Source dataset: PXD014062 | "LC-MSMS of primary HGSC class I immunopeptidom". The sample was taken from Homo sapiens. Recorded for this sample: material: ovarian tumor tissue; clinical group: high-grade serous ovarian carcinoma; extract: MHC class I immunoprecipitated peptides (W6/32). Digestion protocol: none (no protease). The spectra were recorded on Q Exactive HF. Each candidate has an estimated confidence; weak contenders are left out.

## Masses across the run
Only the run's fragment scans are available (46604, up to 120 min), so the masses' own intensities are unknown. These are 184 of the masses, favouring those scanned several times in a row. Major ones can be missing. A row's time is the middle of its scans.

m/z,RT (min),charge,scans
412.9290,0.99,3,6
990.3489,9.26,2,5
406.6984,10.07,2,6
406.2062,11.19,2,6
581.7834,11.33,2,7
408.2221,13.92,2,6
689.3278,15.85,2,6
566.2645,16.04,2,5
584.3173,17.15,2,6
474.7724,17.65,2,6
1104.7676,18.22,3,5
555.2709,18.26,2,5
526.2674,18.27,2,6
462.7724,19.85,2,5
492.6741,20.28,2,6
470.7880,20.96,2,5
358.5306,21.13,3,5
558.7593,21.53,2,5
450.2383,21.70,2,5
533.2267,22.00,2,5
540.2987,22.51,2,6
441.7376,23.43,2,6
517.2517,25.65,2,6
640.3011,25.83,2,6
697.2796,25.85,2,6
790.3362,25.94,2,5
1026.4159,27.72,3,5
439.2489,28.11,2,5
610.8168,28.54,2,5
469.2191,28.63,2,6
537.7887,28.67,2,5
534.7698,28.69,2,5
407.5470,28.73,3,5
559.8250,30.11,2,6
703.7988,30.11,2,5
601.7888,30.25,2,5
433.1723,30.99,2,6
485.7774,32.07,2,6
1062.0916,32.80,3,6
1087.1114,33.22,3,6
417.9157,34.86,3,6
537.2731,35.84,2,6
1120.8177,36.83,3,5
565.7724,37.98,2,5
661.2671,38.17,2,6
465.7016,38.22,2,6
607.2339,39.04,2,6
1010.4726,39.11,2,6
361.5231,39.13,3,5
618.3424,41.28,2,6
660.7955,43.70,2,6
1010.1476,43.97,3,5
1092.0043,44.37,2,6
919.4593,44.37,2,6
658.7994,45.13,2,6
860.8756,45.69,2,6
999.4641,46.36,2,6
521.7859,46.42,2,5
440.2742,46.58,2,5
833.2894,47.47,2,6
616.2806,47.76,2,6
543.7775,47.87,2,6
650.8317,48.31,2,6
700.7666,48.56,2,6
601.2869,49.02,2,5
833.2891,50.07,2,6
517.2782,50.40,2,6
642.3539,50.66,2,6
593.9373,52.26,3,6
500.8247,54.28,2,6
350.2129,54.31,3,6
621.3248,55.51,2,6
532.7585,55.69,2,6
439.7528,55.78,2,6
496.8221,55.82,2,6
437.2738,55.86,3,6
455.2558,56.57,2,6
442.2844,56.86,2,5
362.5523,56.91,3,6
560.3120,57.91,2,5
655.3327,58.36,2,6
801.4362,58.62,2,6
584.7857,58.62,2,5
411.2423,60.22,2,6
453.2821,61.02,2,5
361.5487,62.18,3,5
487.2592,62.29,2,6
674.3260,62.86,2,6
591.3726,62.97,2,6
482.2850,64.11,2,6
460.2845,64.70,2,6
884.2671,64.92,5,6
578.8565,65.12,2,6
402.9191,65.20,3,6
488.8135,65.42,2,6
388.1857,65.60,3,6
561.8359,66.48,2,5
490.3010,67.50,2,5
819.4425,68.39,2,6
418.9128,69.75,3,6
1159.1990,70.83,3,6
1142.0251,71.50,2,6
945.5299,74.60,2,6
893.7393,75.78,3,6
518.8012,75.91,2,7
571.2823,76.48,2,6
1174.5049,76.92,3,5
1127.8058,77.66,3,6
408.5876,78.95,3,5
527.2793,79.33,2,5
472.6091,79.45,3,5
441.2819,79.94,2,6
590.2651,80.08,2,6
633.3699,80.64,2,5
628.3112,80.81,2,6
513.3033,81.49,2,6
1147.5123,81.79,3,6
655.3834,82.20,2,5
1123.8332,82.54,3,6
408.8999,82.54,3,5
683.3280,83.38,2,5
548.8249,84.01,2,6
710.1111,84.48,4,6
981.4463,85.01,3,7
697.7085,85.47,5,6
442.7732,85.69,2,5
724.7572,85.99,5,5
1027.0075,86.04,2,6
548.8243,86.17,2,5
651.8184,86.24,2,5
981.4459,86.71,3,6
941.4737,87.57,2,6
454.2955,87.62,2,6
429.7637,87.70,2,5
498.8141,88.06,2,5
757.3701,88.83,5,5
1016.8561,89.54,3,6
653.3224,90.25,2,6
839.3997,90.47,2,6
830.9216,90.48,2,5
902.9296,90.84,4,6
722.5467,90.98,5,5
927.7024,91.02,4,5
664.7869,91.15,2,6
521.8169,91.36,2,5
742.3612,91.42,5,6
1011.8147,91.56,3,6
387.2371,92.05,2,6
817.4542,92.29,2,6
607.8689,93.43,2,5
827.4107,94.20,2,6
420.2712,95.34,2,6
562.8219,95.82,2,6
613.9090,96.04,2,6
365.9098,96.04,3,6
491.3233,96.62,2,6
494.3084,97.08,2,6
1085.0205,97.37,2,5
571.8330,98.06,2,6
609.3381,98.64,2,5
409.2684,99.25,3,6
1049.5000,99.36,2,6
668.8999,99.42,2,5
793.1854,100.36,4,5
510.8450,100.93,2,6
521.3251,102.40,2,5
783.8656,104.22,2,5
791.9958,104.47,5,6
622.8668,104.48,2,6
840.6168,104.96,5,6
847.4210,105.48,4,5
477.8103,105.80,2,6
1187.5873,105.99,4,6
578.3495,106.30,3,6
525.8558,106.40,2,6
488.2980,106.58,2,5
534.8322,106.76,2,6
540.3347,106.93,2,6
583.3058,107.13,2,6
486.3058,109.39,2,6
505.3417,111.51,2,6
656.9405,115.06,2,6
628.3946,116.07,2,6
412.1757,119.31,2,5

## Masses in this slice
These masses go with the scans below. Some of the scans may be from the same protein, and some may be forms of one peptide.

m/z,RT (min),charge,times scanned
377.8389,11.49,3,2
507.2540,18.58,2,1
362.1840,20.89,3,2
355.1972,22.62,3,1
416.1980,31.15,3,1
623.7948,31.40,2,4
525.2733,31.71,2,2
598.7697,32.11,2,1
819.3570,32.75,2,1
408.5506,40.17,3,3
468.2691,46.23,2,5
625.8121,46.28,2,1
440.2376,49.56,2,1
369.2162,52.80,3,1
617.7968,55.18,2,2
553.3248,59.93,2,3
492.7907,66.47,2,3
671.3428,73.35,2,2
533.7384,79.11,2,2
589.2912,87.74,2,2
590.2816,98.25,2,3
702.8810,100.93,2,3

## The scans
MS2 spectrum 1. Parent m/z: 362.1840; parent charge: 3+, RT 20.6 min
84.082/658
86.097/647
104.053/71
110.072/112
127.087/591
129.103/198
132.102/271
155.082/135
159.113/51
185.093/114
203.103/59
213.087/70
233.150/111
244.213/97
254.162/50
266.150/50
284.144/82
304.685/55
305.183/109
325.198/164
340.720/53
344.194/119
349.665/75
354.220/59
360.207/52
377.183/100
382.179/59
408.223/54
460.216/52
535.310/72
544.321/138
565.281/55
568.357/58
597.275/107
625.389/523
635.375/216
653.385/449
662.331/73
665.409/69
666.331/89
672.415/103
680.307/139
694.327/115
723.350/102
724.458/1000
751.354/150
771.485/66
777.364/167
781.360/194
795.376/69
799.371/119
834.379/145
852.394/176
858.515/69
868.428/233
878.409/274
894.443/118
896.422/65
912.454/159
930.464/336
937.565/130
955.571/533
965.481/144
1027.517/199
Peak assignments: y(1) at 132.102, y(2) at 233.150, y(7) 2+ at 408.223, y(8) at 930.464, y(9) at 1027.517, b(2) at 155.082, b(7) at 751.354, b(8) at 852.394, y(8)-H2O at 912.454, b(8)-H2O at 834.379, a(2) at 127.087, a(7) at 723.350, int(DSTR) at 460.216, int(PDSTRH) at 694.327, imm. L/I at 86.097, imm. H at 110.072
Proposed peptides:
1. GPDSTRHTTL (0.85)
2. GPESSRHTTL (0.15)
More than one peptide fits the precursor and some of the fragments.
Protein: Max dimerization protein 4 (MXD4, Q14582)

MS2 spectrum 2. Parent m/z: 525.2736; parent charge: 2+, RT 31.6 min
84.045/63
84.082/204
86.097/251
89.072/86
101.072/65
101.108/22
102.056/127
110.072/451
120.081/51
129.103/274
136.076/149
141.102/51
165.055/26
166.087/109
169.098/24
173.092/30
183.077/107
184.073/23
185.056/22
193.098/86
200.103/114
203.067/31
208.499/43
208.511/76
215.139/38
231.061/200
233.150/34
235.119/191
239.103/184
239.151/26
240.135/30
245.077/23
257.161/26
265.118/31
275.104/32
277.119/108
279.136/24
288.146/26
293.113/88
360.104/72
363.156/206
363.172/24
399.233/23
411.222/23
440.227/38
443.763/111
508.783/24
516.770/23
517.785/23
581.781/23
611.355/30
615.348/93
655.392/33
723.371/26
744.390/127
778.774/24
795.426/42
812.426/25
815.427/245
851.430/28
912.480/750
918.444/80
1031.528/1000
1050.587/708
Peak assignments: y(2) at 233.150, y(5) at 615.348, y(6) at 744.390, y(7) at 815.427, y(8) at 912.480, b(2) at 235.119, b(8) at 918.444, y(2)-H2O at 215.139, b(3)-H2O at 288.146, imm. E-H2O at 84.045, imm. L/I at 86.097, imm. E at 102.056, imm. H at 110.072
Proposed peptides:
1. HPAEERPTL (0.99)
Protein: Protocadherin-19 (PCDH19, Q8TAB3)

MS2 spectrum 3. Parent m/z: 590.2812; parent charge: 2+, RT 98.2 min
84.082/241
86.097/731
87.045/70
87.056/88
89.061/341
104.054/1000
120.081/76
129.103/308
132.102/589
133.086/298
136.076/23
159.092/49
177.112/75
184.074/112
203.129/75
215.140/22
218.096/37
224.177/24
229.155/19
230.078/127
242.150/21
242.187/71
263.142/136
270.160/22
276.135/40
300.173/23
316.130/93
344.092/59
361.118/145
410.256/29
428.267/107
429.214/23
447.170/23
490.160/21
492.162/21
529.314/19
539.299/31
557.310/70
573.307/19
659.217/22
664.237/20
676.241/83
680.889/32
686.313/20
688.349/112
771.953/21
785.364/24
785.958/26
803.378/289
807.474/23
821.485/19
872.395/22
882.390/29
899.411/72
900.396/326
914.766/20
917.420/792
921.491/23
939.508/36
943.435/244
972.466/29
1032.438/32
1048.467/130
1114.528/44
Peak assignments: y(1) at 132.102, y(2) at 263.142, b(2) at 242.187, b(3) at 428.267, b(4) at 557.310, b(5) at 688.349, b(6) at 803.378, b(7) at 917.420, b(8) at 1048.467, b(2)-H2O at 224.177, b(3)-H2O at 410.256, b(4)-H2O at 539.299, b(6)-H2O at 785.364, b(7)-H2O at 899.411, b(7)-NH3 at 900.396, a(4) at 529.314, int(DN) at 230.078, int(LW) at 300.173, int(WE) at 316.130, int(MDN) at 361.118, int(LWE) at 429.214, int(WEM) at 447.170, int(EMDN) at 490.160, int(MDNM) at 492.162, imm. K-NH3 at 84.082, imm. L/I at 86.097, imm. N at 87.056, imm. M at 104.054, imm. W at 159.092
Proposed peptides:
1. KLWEMDNML (0.99)
Protein: MORF4 family-associated protein 1-like 1 (MRFAP1L1, Q96HT8) (or a close relative)

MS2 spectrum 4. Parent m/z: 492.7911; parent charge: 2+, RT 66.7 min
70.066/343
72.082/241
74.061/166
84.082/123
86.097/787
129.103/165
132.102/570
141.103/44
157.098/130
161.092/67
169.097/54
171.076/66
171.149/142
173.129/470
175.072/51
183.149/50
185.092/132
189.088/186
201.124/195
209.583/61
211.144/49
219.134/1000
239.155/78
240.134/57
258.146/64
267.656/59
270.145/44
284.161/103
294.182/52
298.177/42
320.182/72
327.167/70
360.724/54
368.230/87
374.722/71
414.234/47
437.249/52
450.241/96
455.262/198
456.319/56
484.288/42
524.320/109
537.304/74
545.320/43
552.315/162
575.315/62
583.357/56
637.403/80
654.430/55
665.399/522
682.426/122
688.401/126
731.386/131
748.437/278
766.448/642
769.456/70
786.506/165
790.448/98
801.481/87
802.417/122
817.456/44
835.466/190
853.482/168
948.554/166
Peak assignments: y(1) at 132.102, y(2) at 219.134, y(3) at 320.182, b(4) at 368.230, b(5) at 455.262, b(6) at 552.315, b(7) at 665.399, b(8) at 766.448, b(9) at 853.482, y(2)-H2O at 201.124, b(5)-H2O at 437.249, b(6)-H2O 2+ at 267.656, b(8)-H2O at 748.437, b(8)-H2O 2+ at 374.722, b(9)-H2O at 835.466, a(6) at 524.320, a(7) at 637.403, int(PA-CO) at 141.103, int(SP-CO) at 157.098, int(TS-CO) at 161.092, int(PA) at 169.097, int(TS-H2O) at 171.076, int(PL-CO) at 183.149, int(SP) at 185.092, int(TS) at 189.088, int(PL) at 211.144, int(PAA) at 240.134, int(SPL) at 298.177, int(PAAS) at 327.167, int(PAASPL) at 537.304, imm. P at 70.066, imm. T at 74.061, imm. K-NH3 at 84.082, imm. L/I at 86.097
Proposed peptides:
1. KPAASPLTSL (0.99)
Protein: La-related protein 4B (LARP4B, Q92615)

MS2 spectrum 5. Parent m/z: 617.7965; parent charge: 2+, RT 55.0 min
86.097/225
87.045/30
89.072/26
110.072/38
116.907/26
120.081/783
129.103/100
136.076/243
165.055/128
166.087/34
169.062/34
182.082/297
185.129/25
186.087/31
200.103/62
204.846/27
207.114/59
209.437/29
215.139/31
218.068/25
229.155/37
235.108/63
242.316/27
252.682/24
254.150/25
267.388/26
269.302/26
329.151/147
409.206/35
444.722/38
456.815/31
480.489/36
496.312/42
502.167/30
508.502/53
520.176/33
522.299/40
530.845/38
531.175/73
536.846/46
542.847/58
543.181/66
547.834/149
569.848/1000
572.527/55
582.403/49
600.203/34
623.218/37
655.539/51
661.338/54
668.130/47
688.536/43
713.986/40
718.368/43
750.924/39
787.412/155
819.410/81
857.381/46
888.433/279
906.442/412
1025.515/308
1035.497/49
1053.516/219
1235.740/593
Peak assignments: y(1) at 182.082, y(2) at 329.151, y(8) at 1035.497, b(2) at 200.103, b(6) at 718.368, b(7) at 819.410, b(8) at 906.442, b(9) at 1053.516, b(8)-H2O at 888.433, b(8)-H2O 2+ at 444.722, a(9) at 1025.515, imm. F at 120.081, imm. Y at 136.076
Proposed peptides:
1. AQQRYATSFY (0.99)
Protein: La-related protein 4B (LARP4B, Q92615)

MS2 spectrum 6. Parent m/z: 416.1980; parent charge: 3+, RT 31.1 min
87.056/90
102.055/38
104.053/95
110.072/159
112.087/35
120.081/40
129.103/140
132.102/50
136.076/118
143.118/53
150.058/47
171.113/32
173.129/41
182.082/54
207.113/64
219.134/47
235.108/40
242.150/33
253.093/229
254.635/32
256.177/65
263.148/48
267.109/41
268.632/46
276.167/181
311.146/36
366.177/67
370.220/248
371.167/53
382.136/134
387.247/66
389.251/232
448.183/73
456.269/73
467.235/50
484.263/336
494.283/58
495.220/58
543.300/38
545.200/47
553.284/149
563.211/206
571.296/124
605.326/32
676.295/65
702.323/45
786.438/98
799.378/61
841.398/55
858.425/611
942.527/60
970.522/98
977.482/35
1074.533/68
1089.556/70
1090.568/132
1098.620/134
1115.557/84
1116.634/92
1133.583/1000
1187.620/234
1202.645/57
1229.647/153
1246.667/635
Peak assignments: y(1) at 182.082, y(3) at 448.183, y(4) at 563.211, y(5) at 676.295, b(2) at 256.177, b(3) at 370.220, b(4) at 484.263, b(5) at 571.296, y(4)-H2O at 545.200, b(4)-NH3 at 467.235, b(5)-H2O at 553.284, a(4) at 456.269, a(5) at 543.300, int(LDH) at 366.177, int(DHE) at 382.136, int(LDHE) at 495.220, imm. N at 87.056, imm. E at 102.055, imm. H at 110.072, imm. R-NH3 at 112.087, imm. Y at 136.076
Proposed peptides:
1. RVNNSLDHEY (0.99)
Protein: Phospholipase A and acyltransferase 4 (PLAAT4, Q9UL19)

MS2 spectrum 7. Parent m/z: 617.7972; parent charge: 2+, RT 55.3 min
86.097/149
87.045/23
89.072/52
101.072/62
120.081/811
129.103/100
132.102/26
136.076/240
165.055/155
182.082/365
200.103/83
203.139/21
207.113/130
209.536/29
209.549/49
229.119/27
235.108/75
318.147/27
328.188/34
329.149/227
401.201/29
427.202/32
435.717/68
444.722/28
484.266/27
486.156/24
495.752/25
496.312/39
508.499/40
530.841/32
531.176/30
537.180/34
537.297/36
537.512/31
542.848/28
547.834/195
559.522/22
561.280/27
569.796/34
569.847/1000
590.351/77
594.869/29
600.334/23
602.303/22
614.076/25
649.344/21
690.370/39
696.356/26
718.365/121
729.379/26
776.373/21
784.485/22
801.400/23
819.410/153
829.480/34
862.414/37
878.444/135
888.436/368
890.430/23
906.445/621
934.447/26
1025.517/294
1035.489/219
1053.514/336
Same precursor as scan 5 and at about the same time. The peaks in common include that scan's b(2), b(6), b(7), b(8), b(9), y(1), y(2) and y(8).
Peak assignments: y(1) at 182.082, y(2) at 329.149, y(8) at 1035.489, b(2) at 200.103, b(4) at 484.266, b(6) at 718.365, b(7) at 819.410, b(8) at 906.445, b(9) at 1053.514, b(7)-H2O at 801.400, b(7)-H2O 2+ at 401.201, b(8)-H2O at 888.436, b(8)-H2O 2+ at 444.722, a(6) at 690.370, a(8) at 878.444, a(9) at 1025.517, int(YA-CO) at 207.113, int(YA) at 235.108, imm. Q at 101.072, imm. F at 120.081, imm. Y at 136.076
Proposed peptides:
1. AQQRYATSFY (0.99)
Protein: La-related protein 4B (LARP4B, Q92615)

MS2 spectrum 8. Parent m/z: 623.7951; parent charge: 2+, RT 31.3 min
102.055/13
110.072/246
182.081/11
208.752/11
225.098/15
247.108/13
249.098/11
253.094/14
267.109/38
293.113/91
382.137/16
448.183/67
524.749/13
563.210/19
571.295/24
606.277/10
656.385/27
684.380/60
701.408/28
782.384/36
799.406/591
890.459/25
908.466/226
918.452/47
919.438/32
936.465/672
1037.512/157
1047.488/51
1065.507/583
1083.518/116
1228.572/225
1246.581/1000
The same neutral mass as scan 6, at another charge and at about the same time. The peaks in common include scan 6's b(5), y(1), y(3) and y(4).
Peak assignments: y(1) at 182.081, y(3) at 448.183, y(4) at 563.210, b(5) at 571.295, b(6) at 684.380, b(7) at 799.406, b(8) at 936.465, b(9) at 1065.507, y(2)-H2O at 293.113, b(7)-NH3 at 782.384, b(8)-H2O at 918.452, b(8)-NH3 at 919.438, b(9)-H2O at 1047.488, b(9)-NH3 2+ at 524.749, a(6) at 656.385, a(8) at 908.466, a(9) at 1037.512, parent at 1246.581, int(DH-CO) at 225.098, int(HE-H2O) at 249.098, int(DH) at 253.094, int(HE) at 267.109, int(DHE) at 382.137, imm. E at 102.055, imm. H at 110.072
Proposed peptides:
1. RVNNSLDHEY (0.99)
Protein: Phospholipase A and acyltransferase 4 (PLAAT4, Q9UL19)

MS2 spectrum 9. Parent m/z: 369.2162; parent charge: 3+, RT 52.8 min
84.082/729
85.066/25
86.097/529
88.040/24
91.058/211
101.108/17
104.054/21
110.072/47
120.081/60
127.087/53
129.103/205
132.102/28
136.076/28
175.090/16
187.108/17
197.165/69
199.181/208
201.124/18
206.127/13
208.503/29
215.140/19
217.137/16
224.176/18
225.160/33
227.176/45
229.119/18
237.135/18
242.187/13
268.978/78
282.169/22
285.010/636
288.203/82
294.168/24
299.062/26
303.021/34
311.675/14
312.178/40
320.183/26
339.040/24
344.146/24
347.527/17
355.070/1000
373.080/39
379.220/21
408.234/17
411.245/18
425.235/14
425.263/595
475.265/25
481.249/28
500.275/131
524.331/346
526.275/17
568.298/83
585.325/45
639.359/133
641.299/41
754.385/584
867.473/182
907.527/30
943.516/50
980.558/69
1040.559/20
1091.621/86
Peak assignments: y(3) at 411.245, y(3) 2+ at 206.127, y(4) at 526.275, y(5) at 639.359, y(5) 2+ at 320.183, b(2)-NH3 at 237.135, imm. L/I at 86.097, imm. D at 88.040, imm. H at 110.072
Proposed peptides:
1. RPGRLDRHV (0.80)
2. another sequence or form (0.20)
Protein: Mitochondrial inner membrane m-AAA protease component paraplegin (SPG7, Q9UQ90), if the peptide is right

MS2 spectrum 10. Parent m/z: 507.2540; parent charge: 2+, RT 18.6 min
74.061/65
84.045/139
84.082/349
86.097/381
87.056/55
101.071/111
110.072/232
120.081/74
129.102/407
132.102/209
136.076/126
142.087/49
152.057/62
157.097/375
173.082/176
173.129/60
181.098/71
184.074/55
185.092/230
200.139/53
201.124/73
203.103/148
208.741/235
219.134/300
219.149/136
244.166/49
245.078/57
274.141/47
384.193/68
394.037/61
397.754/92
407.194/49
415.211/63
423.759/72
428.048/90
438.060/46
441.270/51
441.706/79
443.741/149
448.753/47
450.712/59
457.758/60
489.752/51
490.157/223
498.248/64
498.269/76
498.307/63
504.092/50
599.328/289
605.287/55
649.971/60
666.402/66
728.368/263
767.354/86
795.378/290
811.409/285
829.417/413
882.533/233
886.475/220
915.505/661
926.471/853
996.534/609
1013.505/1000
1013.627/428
Peak assignments: y(1) at 132.102, y(2) at 219.134, y(5) at 599.328, y(6) at 728.368, y(7) at 829.417, y(7) 2+ at 415.211, y(8) at 926.471, b(2) at 185.092, b(7) at 795.378, b(8) 2+ at 441.706, y(2)-H2O at 201.124, y(7)-H2O at 811.409, a(2) at 157.097, parent-H2O 2+ at 498.248, parent at 1013.505, imm. T at 74.061, imm. E-H2O at 84.045, imm. L/I at 86.097, imm. H at 110.072
Proposed peptides:
1. SPTESRHSL (0.99)
Protein: Centriole and centriolar satellite protein OFD1 (OFD1, O75665)

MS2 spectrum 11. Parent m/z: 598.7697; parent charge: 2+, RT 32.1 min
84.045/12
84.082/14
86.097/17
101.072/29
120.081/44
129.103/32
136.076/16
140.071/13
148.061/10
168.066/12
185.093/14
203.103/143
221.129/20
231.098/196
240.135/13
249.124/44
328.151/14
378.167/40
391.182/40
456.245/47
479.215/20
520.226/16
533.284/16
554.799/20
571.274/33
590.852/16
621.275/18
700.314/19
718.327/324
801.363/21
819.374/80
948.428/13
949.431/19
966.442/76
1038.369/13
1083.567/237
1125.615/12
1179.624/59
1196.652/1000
Peak assignments: y(1) at 148.061, y(3) at 391.182, y(4) at 520.226, y(5) at 621.275, y(6) at 718.327, y(7) at 819.374, y(8) at 966.442, b(2) at 231.098, b(3) at 378.167, b(4) at 479.215, y(6)-H2O at 700.314, y(7)-H2O at 801.363, y(8)-H2O at 948.428, a(2) at 203.103, int(PTE) at 328.151, int(PTEK) at 456.245, int(PTEKD) at 571.274, imm. E-H2O at 84.045, imm. K-NH3 at 84.082, imm. F at 120.081
Proposed peptides:
1. TEFTPTEKDE (0.99)
Protein: Beta-2-microglobulin (B2M, P61769)

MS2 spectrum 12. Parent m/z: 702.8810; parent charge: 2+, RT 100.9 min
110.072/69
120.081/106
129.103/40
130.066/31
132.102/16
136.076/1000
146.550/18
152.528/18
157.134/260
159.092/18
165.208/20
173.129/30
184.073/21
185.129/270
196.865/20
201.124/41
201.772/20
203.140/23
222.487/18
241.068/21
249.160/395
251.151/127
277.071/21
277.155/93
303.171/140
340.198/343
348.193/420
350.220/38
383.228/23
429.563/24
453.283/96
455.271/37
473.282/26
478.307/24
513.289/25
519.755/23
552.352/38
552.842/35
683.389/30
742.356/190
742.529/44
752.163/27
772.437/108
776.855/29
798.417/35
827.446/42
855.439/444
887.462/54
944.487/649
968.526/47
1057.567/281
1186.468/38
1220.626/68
Peak assignments: y(2) at 203.140, y(3) at 340.198, y(4) at 453.283, y(5) at 552.352, y(7) at 772.437, y(8) at 887.462, y(9) at 944.487, y(10) at 1057.567, y(11) at 1220.626, b(2) at 185.129, b(3) at 348.193, a(2) at 157.134, int(LY-CO) at 249.160, int(IH) at 251.151, int(LY) at 277.155, int(VIH) at 350.220, imm. H at 110.072, imm. Y at 136.076
Proposed peptides:
1. ALYIGDGYVIHLA (0.99)
Protein: Phospholipase A and acyltransferase 4 (PLAAT4, Q9UL19)

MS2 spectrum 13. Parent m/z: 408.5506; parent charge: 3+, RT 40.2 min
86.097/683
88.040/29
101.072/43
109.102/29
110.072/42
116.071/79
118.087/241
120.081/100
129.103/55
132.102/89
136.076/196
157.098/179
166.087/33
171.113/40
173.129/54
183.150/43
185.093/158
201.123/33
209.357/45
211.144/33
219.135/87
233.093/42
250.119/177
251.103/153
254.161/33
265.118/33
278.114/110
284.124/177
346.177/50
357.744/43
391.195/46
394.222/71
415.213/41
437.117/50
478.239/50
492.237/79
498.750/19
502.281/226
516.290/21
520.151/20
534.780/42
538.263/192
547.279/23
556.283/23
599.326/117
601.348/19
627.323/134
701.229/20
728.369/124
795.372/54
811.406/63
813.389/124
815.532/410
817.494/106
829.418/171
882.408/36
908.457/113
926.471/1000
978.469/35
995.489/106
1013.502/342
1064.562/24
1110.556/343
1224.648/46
Compared with scan 10, the neutral mass is about 210.14 Da heavier. Shared peaks include that scan's y(1), y(2), y(5), y(6), y(7), y(7) 2+ and y(8).
Peak assignments: y(1) at 132.102, y(2) at 219.135, y(5) at 599.326, y(6) at 728.369, y(7) at 829.418, y(7) 2+ at 415.213, y(8) at 926.471, y(9) at 1013.502, y(10) at 1110.556, b(2) at 211.144, y(2)-H2O at 201.123, y(7)-H2O at 811.406, y(8)-H2O at 908.457, y(9)-H2O at 995.489, b(10)-NH3 2+ at 538.263, a(2) at 183.150, int(PS-CO) at 157.098, int(PS) at 185.093, imm. L/I at 86.097, imm. H at 110.072
Proposed peptides:
1. LPSPTESRHSL (0.99)
Protein: Centriole and centriolar satellite protein OFD1 (OFD1, O75665)

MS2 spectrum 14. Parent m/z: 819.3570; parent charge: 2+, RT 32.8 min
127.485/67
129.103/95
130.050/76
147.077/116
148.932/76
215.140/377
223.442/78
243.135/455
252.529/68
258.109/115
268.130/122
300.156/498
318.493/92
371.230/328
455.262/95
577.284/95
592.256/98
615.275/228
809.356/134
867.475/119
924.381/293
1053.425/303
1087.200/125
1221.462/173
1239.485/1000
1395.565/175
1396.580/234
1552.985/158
Peak assignments: y(1) at 147.077, y(6) at 615.275, y(8) at 809.356, y(9) at 924.381, y(10) at 1053.425, y(12) at 1239.485, b(2) at 243.135, b(3) at 300.156, y(1)-NH3 at 130.050, y(2)-NH3 at 258.109, a(2) at 215.140
Proposed peptides:
1. IEGVDAEDGHGPGEQQ (0.99)
Protein: Complement factor B (CFB, P00751)

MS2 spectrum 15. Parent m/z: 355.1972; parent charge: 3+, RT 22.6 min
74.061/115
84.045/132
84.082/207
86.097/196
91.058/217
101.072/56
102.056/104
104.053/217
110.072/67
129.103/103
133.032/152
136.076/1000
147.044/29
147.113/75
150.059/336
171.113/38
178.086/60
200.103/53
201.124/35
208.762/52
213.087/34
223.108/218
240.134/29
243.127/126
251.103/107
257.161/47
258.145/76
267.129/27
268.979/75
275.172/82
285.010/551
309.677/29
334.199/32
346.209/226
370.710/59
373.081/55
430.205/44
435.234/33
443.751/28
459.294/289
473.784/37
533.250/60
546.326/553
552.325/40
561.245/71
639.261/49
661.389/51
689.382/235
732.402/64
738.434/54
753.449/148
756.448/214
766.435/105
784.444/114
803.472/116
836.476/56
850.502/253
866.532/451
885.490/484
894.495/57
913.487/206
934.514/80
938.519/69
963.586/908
Peak assignments: y(1) at 147.113, y(1) 2+ at 74.061, y(2) at 275.172, y(3) at 346.209, y(4) at 459.294, y(6) at 689.382, y(1)-H2O at 129.103, y(2)-H2O at 257.161, y(2)-NH3 at 258.145, a(1) at 101.072, imm. E-H2O at 84.045, imm. K-NH3 at 84.082, imm. L/I at 86.097, imm. E at 102.056
Proposed peptides:
1. QVFTELAQK (0.90)
Protein: Midasin (MDN1, Q9NU22)

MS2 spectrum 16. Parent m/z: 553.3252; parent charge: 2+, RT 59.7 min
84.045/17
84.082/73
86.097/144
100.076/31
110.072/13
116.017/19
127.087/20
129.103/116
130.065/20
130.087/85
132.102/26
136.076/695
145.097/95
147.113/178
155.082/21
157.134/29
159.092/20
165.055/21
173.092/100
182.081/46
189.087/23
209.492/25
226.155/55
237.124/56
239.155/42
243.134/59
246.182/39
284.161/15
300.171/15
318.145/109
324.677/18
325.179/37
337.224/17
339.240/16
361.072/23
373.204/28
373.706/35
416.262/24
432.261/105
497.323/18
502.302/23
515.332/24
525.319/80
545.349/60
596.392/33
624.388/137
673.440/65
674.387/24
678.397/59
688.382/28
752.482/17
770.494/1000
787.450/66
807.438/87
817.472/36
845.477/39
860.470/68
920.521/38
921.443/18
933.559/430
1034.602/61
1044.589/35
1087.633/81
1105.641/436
Peak assignments: y(1) at 147.113, y(2) at 246.182, y(3) at 432.261, y(4) at 545.349, y(5) at 673.440, y(5) 2+ at 337.224, y(6) at 770.494, y(7) at 933.559, y(8) at 1034.602, b(2) at 173.092, b(6) at 674.387, b(7) at 860.470, y(1)-H2O at 129.103, y(1)-NH3 at 130.087, b(2)-H2O at 155.082, b(3)-H2O at 318.145, a(2) at 145.097, parent at 1105.641, int(PK) at 226.155, int(IW) at 300.171, int(PKI) at 339.240, int(YPKI) at 502.302, int(PKIW) at 525.319, int(PKIWV) at 624.388, imm. K-NH3 at 84.082, imm. L/I at 86.097, imm. Y at 136.076, imm. W at 159.092
Proposed peptides:
1. ATYPKIWVK (0.99)
Protein: Complement factor B (CFB, P00751)

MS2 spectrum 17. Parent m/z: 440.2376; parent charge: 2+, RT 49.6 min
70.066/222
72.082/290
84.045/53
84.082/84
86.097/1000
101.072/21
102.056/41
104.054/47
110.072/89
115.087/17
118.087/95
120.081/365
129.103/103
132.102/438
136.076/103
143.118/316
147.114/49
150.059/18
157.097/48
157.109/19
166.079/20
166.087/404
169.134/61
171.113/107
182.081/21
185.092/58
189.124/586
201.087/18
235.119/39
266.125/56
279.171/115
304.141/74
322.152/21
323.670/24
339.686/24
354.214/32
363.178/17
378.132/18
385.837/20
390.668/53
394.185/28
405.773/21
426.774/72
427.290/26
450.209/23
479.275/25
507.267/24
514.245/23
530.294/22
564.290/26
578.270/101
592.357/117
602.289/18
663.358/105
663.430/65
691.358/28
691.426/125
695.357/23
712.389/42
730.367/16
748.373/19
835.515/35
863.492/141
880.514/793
Peak assignments: y(1) at 132.102, y(2) at 189.124, b(2) at 185.092, b(3) at 322.152, b(4) at 450.209, b(6) at 578.270, b(7) at 691.358, b(8) at 748.373, y(2)-H2O at 171.113, y(7)-NH3 2+ at 339.686, b(3)-H2O at 304.141, b(8)-H2O at 730.367, a(2) at 157.097, a(7) at 663.358, int(PHQ) at 363.178, int(HQAG) at 394.185, imm. P at 70.066, imm. Q-NH3 at 84.045, imm. L/I at 86.097, imm. Q at 101.072, imm. H at 110.072
Proposed peptides:
1. SPHQAGLGL (0.99)
Protein: Protein transport protein Sec16B (SEC16B, Q96JE7)

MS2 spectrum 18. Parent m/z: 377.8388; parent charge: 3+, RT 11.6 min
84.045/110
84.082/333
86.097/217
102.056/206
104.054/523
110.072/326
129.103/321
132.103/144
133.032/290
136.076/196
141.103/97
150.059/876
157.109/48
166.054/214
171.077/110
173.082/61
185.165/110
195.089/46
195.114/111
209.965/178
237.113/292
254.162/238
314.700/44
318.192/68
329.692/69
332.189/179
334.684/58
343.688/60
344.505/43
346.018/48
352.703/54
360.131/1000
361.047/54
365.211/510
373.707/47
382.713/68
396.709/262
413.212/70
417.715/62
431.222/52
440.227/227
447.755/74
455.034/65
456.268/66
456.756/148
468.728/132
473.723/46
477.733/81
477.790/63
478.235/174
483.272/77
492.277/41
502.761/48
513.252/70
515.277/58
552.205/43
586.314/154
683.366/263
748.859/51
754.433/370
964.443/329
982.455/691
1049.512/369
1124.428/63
Peak assignments: y(1) at 150.059, b(2) at 254.162, b(6) 2+ at 332.189, b(7) 2+ at 396.709, b(8) 2+ at 440.227, b(9) at 982.455, b(8)-H2O 2+ at 431.222, b(9)-H2O at 964.443, imm. E-H2O at 84.045, imm. K-NH3 at 84.082, imm. E at 102.056, imm. M at 104.054, imm. H at 110.072
Proposed peptides:
1. RPSKGHESCM (0.99)
Protein: Complement factor B (CFB, P00751)

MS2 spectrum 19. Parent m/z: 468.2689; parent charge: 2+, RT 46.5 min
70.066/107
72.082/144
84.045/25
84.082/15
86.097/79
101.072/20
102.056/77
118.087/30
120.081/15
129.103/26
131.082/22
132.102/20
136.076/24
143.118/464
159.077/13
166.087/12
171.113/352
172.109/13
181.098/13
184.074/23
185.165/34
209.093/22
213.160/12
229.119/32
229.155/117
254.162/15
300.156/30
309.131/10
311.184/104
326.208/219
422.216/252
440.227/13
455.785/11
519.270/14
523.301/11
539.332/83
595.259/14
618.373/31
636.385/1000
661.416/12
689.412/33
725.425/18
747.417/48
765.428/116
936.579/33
Peak assignments: y(1) at 132.102, y(2) at 229.155, y(3) at 326.208, y(5) at 539.332, y(6) at 636.385, y(7) at 765.428, b(2) at 171.113, b(3) at 300.156, y(7)-H2O at 747.417, a(2) at 143.118, int(VE) at 229.119, int(RP) at 254.162, int(PGR) at 311.184, int(EPGR) at 440.227, imm. P at 70.066, imm. V at 72.082, imm. E-H2O at 84.045, imm. L/I at 86.097, imm. E at 102.056
Proposed peptides:
1. AVEPGRPPL (0.99)
Protein: E3 ubiquitin-protein ligase RNF187 (RNF187, Q5TA31)

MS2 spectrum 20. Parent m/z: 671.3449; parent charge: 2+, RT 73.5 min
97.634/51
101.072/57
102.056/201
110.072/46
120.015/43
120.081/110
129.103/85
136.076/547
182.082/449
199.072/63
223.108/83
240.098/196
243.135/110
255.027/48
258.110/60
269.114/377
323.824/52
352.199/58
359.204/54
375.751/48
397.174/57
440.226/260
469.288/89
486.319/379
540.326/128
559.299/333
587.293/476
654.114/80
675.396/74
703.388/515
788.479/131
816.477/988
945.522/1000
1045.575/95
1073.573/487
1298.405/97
Peak assignments: y(1) at 182.082, y(2) at 269.114, y(3) at 397.174, b(4) at 469.288, b(5) at 540.326, b(6) at 703.388, b(6) 2+ at 352.199, b(7) at 816.477, b(8) at 945.522, b(9) at 1073.573, a(6) at 675.396, a(7) at 788.479, a(9) at 1045.575, int(EQ-H2O) at 240.098, int(LE) at 243.135, int(EQ) at 258.110, imm. Q at 101.072, imm. E at 102.056, imm. Y at 136.076
Proposed peptides:
1. RQALAYLEQSY (0.99)
Protein: Nuclear pore complex protein Nup93 (NUP93, Q8N1F7)

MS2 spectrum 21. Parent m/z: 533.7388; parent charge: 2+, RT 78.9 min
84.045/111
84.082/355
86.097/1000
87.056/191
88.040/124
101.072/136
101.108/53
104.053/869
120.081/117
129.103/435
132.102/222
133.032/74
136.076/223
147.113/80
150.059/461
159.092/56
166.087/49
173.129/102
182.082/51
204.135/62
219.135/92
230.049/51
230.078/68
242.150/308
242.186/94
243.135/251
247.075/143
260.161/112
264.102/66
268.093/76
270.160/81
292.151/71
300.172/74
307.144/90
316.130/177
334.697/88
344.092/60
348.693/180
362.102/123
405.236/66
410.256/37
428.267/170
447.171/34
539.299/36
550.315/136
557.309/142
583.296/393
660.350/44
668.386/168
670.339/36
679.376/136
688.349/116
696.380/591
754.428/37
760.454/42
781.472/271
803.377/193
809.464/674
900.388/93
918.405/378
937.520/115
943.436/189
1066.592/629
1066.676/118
Against scan 3, this peptide measures about 113.08 Da lighter. The peaks in common include scan 3's b(2), b(3), b(4), b(5) and b(6). Shifted by that mass: that scan's y(2) to 150.059 (y(1) here).
Peak assignments: y(1) at 150.059, y(2) at 264.102, b(2) at 242.186, b(3) at 428.267, b(4) at 557.309, b(5) at 688.349, b(6) at 803.377, y(2)-NH3 at 247.075, y(3)-NH3 at 362.102, b(3)-H2O at 410.256, b(4)-H2O at 539.299, b(5)-H2O at 670.339, b(7)-NH3 at 900.388, a(1) at 101.108, a(5) at 660.350, int(WEM) at 447.171, imm. E-H2O at 84.045, imm. K-NH3 at 84.082, imm. L/I at 86.097, imm. N at 87.056, imm. D at 88.040, imm. M at 104.053, imm. W at 159.092
Proposed peptides:
1. KLWEMDNM (0.99)
Protein: MORF4 family-associated protein 1-like 1 (MRFAP1L1, Q96HT8) (or a close relative)

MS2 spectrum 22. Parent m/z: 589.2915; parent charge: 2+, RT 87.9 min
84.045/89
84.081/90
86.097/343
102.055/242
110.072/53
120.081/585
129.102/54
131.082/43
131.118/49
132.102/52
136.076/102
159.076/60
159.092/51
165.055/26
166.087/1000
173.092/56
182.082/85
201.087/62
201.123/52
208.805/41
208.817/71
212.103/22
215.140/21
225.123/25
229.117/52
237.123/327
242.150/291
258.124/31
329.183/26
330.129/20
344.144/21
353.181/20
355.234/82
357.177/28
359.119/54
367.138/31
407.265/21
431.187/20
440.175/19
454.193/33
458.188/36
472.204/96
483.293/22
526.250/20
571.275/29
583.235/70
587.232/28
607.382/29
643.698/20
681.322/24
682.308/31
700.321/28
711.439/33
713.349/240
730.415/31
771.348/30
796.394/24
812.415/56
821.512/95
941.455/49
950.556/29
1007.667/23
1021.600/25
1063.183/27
Peak assignments: y(1) at 166.087, y(2) at 237.123, b(2) at 242.150, b(3) at 355.234, b(5) at 483.293, b(7) at 713.349, b(8) at 812.415, b(9) at 941.455, b(2)-NH3 at 225.123, int(EA-CO) at 173.092, int(EA) at 201.087, int(VE-CO) at 201.123, int(VE) at 229.117, int(DDV) at 330.129, int(DVE) at 344.144, int(IGAD) at 357.177, int(GADD) at 359.119, imm. E-H2O at 84.045, imm. L/I at 86.097, imm. E at 102.055, imm. F at 120.081
Proposed peptides:
1. LQIGADDVEAF (0.99)
Protein: Eukaryotic translation initiation factor 3 subunit M (EIF3M, Q7L2H7)

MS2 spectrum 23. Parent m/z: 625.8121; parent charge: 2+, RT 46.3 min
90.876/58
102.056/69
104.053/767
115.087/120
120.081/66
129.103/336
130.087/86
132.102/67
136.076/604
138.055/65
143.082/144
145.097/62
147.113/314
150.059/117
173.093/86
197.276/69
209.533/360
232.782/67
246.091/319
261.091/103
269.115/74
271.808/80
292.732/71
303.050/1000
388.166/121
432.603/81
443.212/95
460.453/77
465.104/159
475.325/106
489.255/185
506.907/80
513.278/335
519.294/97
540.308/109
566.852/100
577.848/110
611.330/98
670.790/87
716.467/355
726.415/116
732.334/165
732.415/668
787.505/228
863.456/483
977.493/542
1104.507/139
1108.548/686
Peak assignments: y(1) at 147.113, y(4) at 519.294, y(6) at 732.415, y(7) at 863.456, y(8) at 977.493, y(8) 2+ at 489.255, y(9) at 1108.548, b(2) at 143.082, b(4) at 388.166, b(7) at 732.334, b(10) at 1104.507, y(1)-H2O at 129.103, y(1)-NH3 at 130.087, a(2) at 115.087, int(MN) at 246.091, imm. M at 104.053, imm. F at 120.081
Proposed peptides:
1. AAMNMGRPFQK (0.99)
Protein: La-related protein 4 (LARP4, Q71RC2)

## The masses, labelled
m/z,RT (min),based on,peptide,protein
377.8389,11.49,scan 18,RPSKGHESCM,CFB
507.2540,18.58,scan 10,SPTESRHSL,OFD1
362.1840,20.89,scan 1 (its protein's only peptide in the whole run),GPDSTRHTTL,MXD4 (rests on one peptide)
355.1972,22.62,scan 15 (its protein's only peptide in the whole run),QVFTELAQK,MDN1 (rests on one peptide)
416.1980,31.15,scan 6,RVNNSLDHEY,PLAAT4
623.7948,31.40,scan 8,RVNNSLDHEY,PLAAT4
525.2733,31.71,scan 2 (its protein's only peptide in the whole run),HPAEERPTL,PCDH19 (rests on one peptide)
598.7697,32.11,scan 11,TEFTPTEKDE,B2M
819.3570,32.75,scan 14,IEGVDAEDGHGPGEQQ,CFB
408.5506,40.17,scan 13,LPSPTESRHSL,OFD1
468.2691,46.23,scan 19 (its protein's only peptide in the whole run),AVEPGRPPL,RNF187 (rests on one peptide)
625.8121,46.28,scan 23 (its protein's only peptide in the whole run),AAMNMGRPFQK,LARP4 (rests on one peptide)
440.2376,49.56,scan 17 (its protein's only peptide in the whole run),SPHQAGLGL,SEC16B (rests on one peptide)
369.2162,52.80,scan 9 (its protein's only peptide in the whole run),RPGRLDRHV (uncertain),"SPG7, if the peptide is right (rests on one peptide)"
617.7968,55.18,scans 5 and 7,AQQRYATSFY,LARP4B
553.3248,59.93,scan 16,ATYPKIWVK,CFB
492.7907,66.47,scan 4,KPAASPLTSL,LARP4B
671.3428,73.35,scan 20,RQALAYLEQSY,NUP93
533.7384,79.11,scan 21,KLWEMDNM,MRFAP1L1 (or a close relative)
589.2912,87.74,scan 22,LQIGADDVEAF,EIF3M
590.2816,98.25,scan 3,KLWEMDNML,MRFAP1L1 (or a close relative)
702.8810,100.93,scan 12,ALYIGDGYVIHLA,PLAAT4

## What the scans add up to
- Scans 3 and 21: 2 peptides of MORF4 family-associated protein 1-like 1 (MRFAP1L1, Q96HT8). These scans cover residues 56-64 of its 127 residues. Each could also come from a close relative.
- Scans 4, 5 and 7: 2 peptides of La-related protein 4B (LARP4B, Q92615). These scans cover residues 333-342 and 394-403 of its 738 residues.
- Scans 6, 8 and 12: 2 peptides of Phospholipase A and acyltransferase 4 (PLAAT4, Q9UL19). These scans cover residues 25-37 and 75-84 of its 164 residues.
- Scans 10 and 13: 2 peptides of Centriole and centriolar satellite protein OFD1 (OFD1, O75665). These scans cover residues 772-782 of its 1012 residues.
- Scans 14, 16 and 18: 3 peptides of Complement factor B (CFB, P00751). These scans cover residues 242-257, 315-323 and 503-512 of its 764 residues.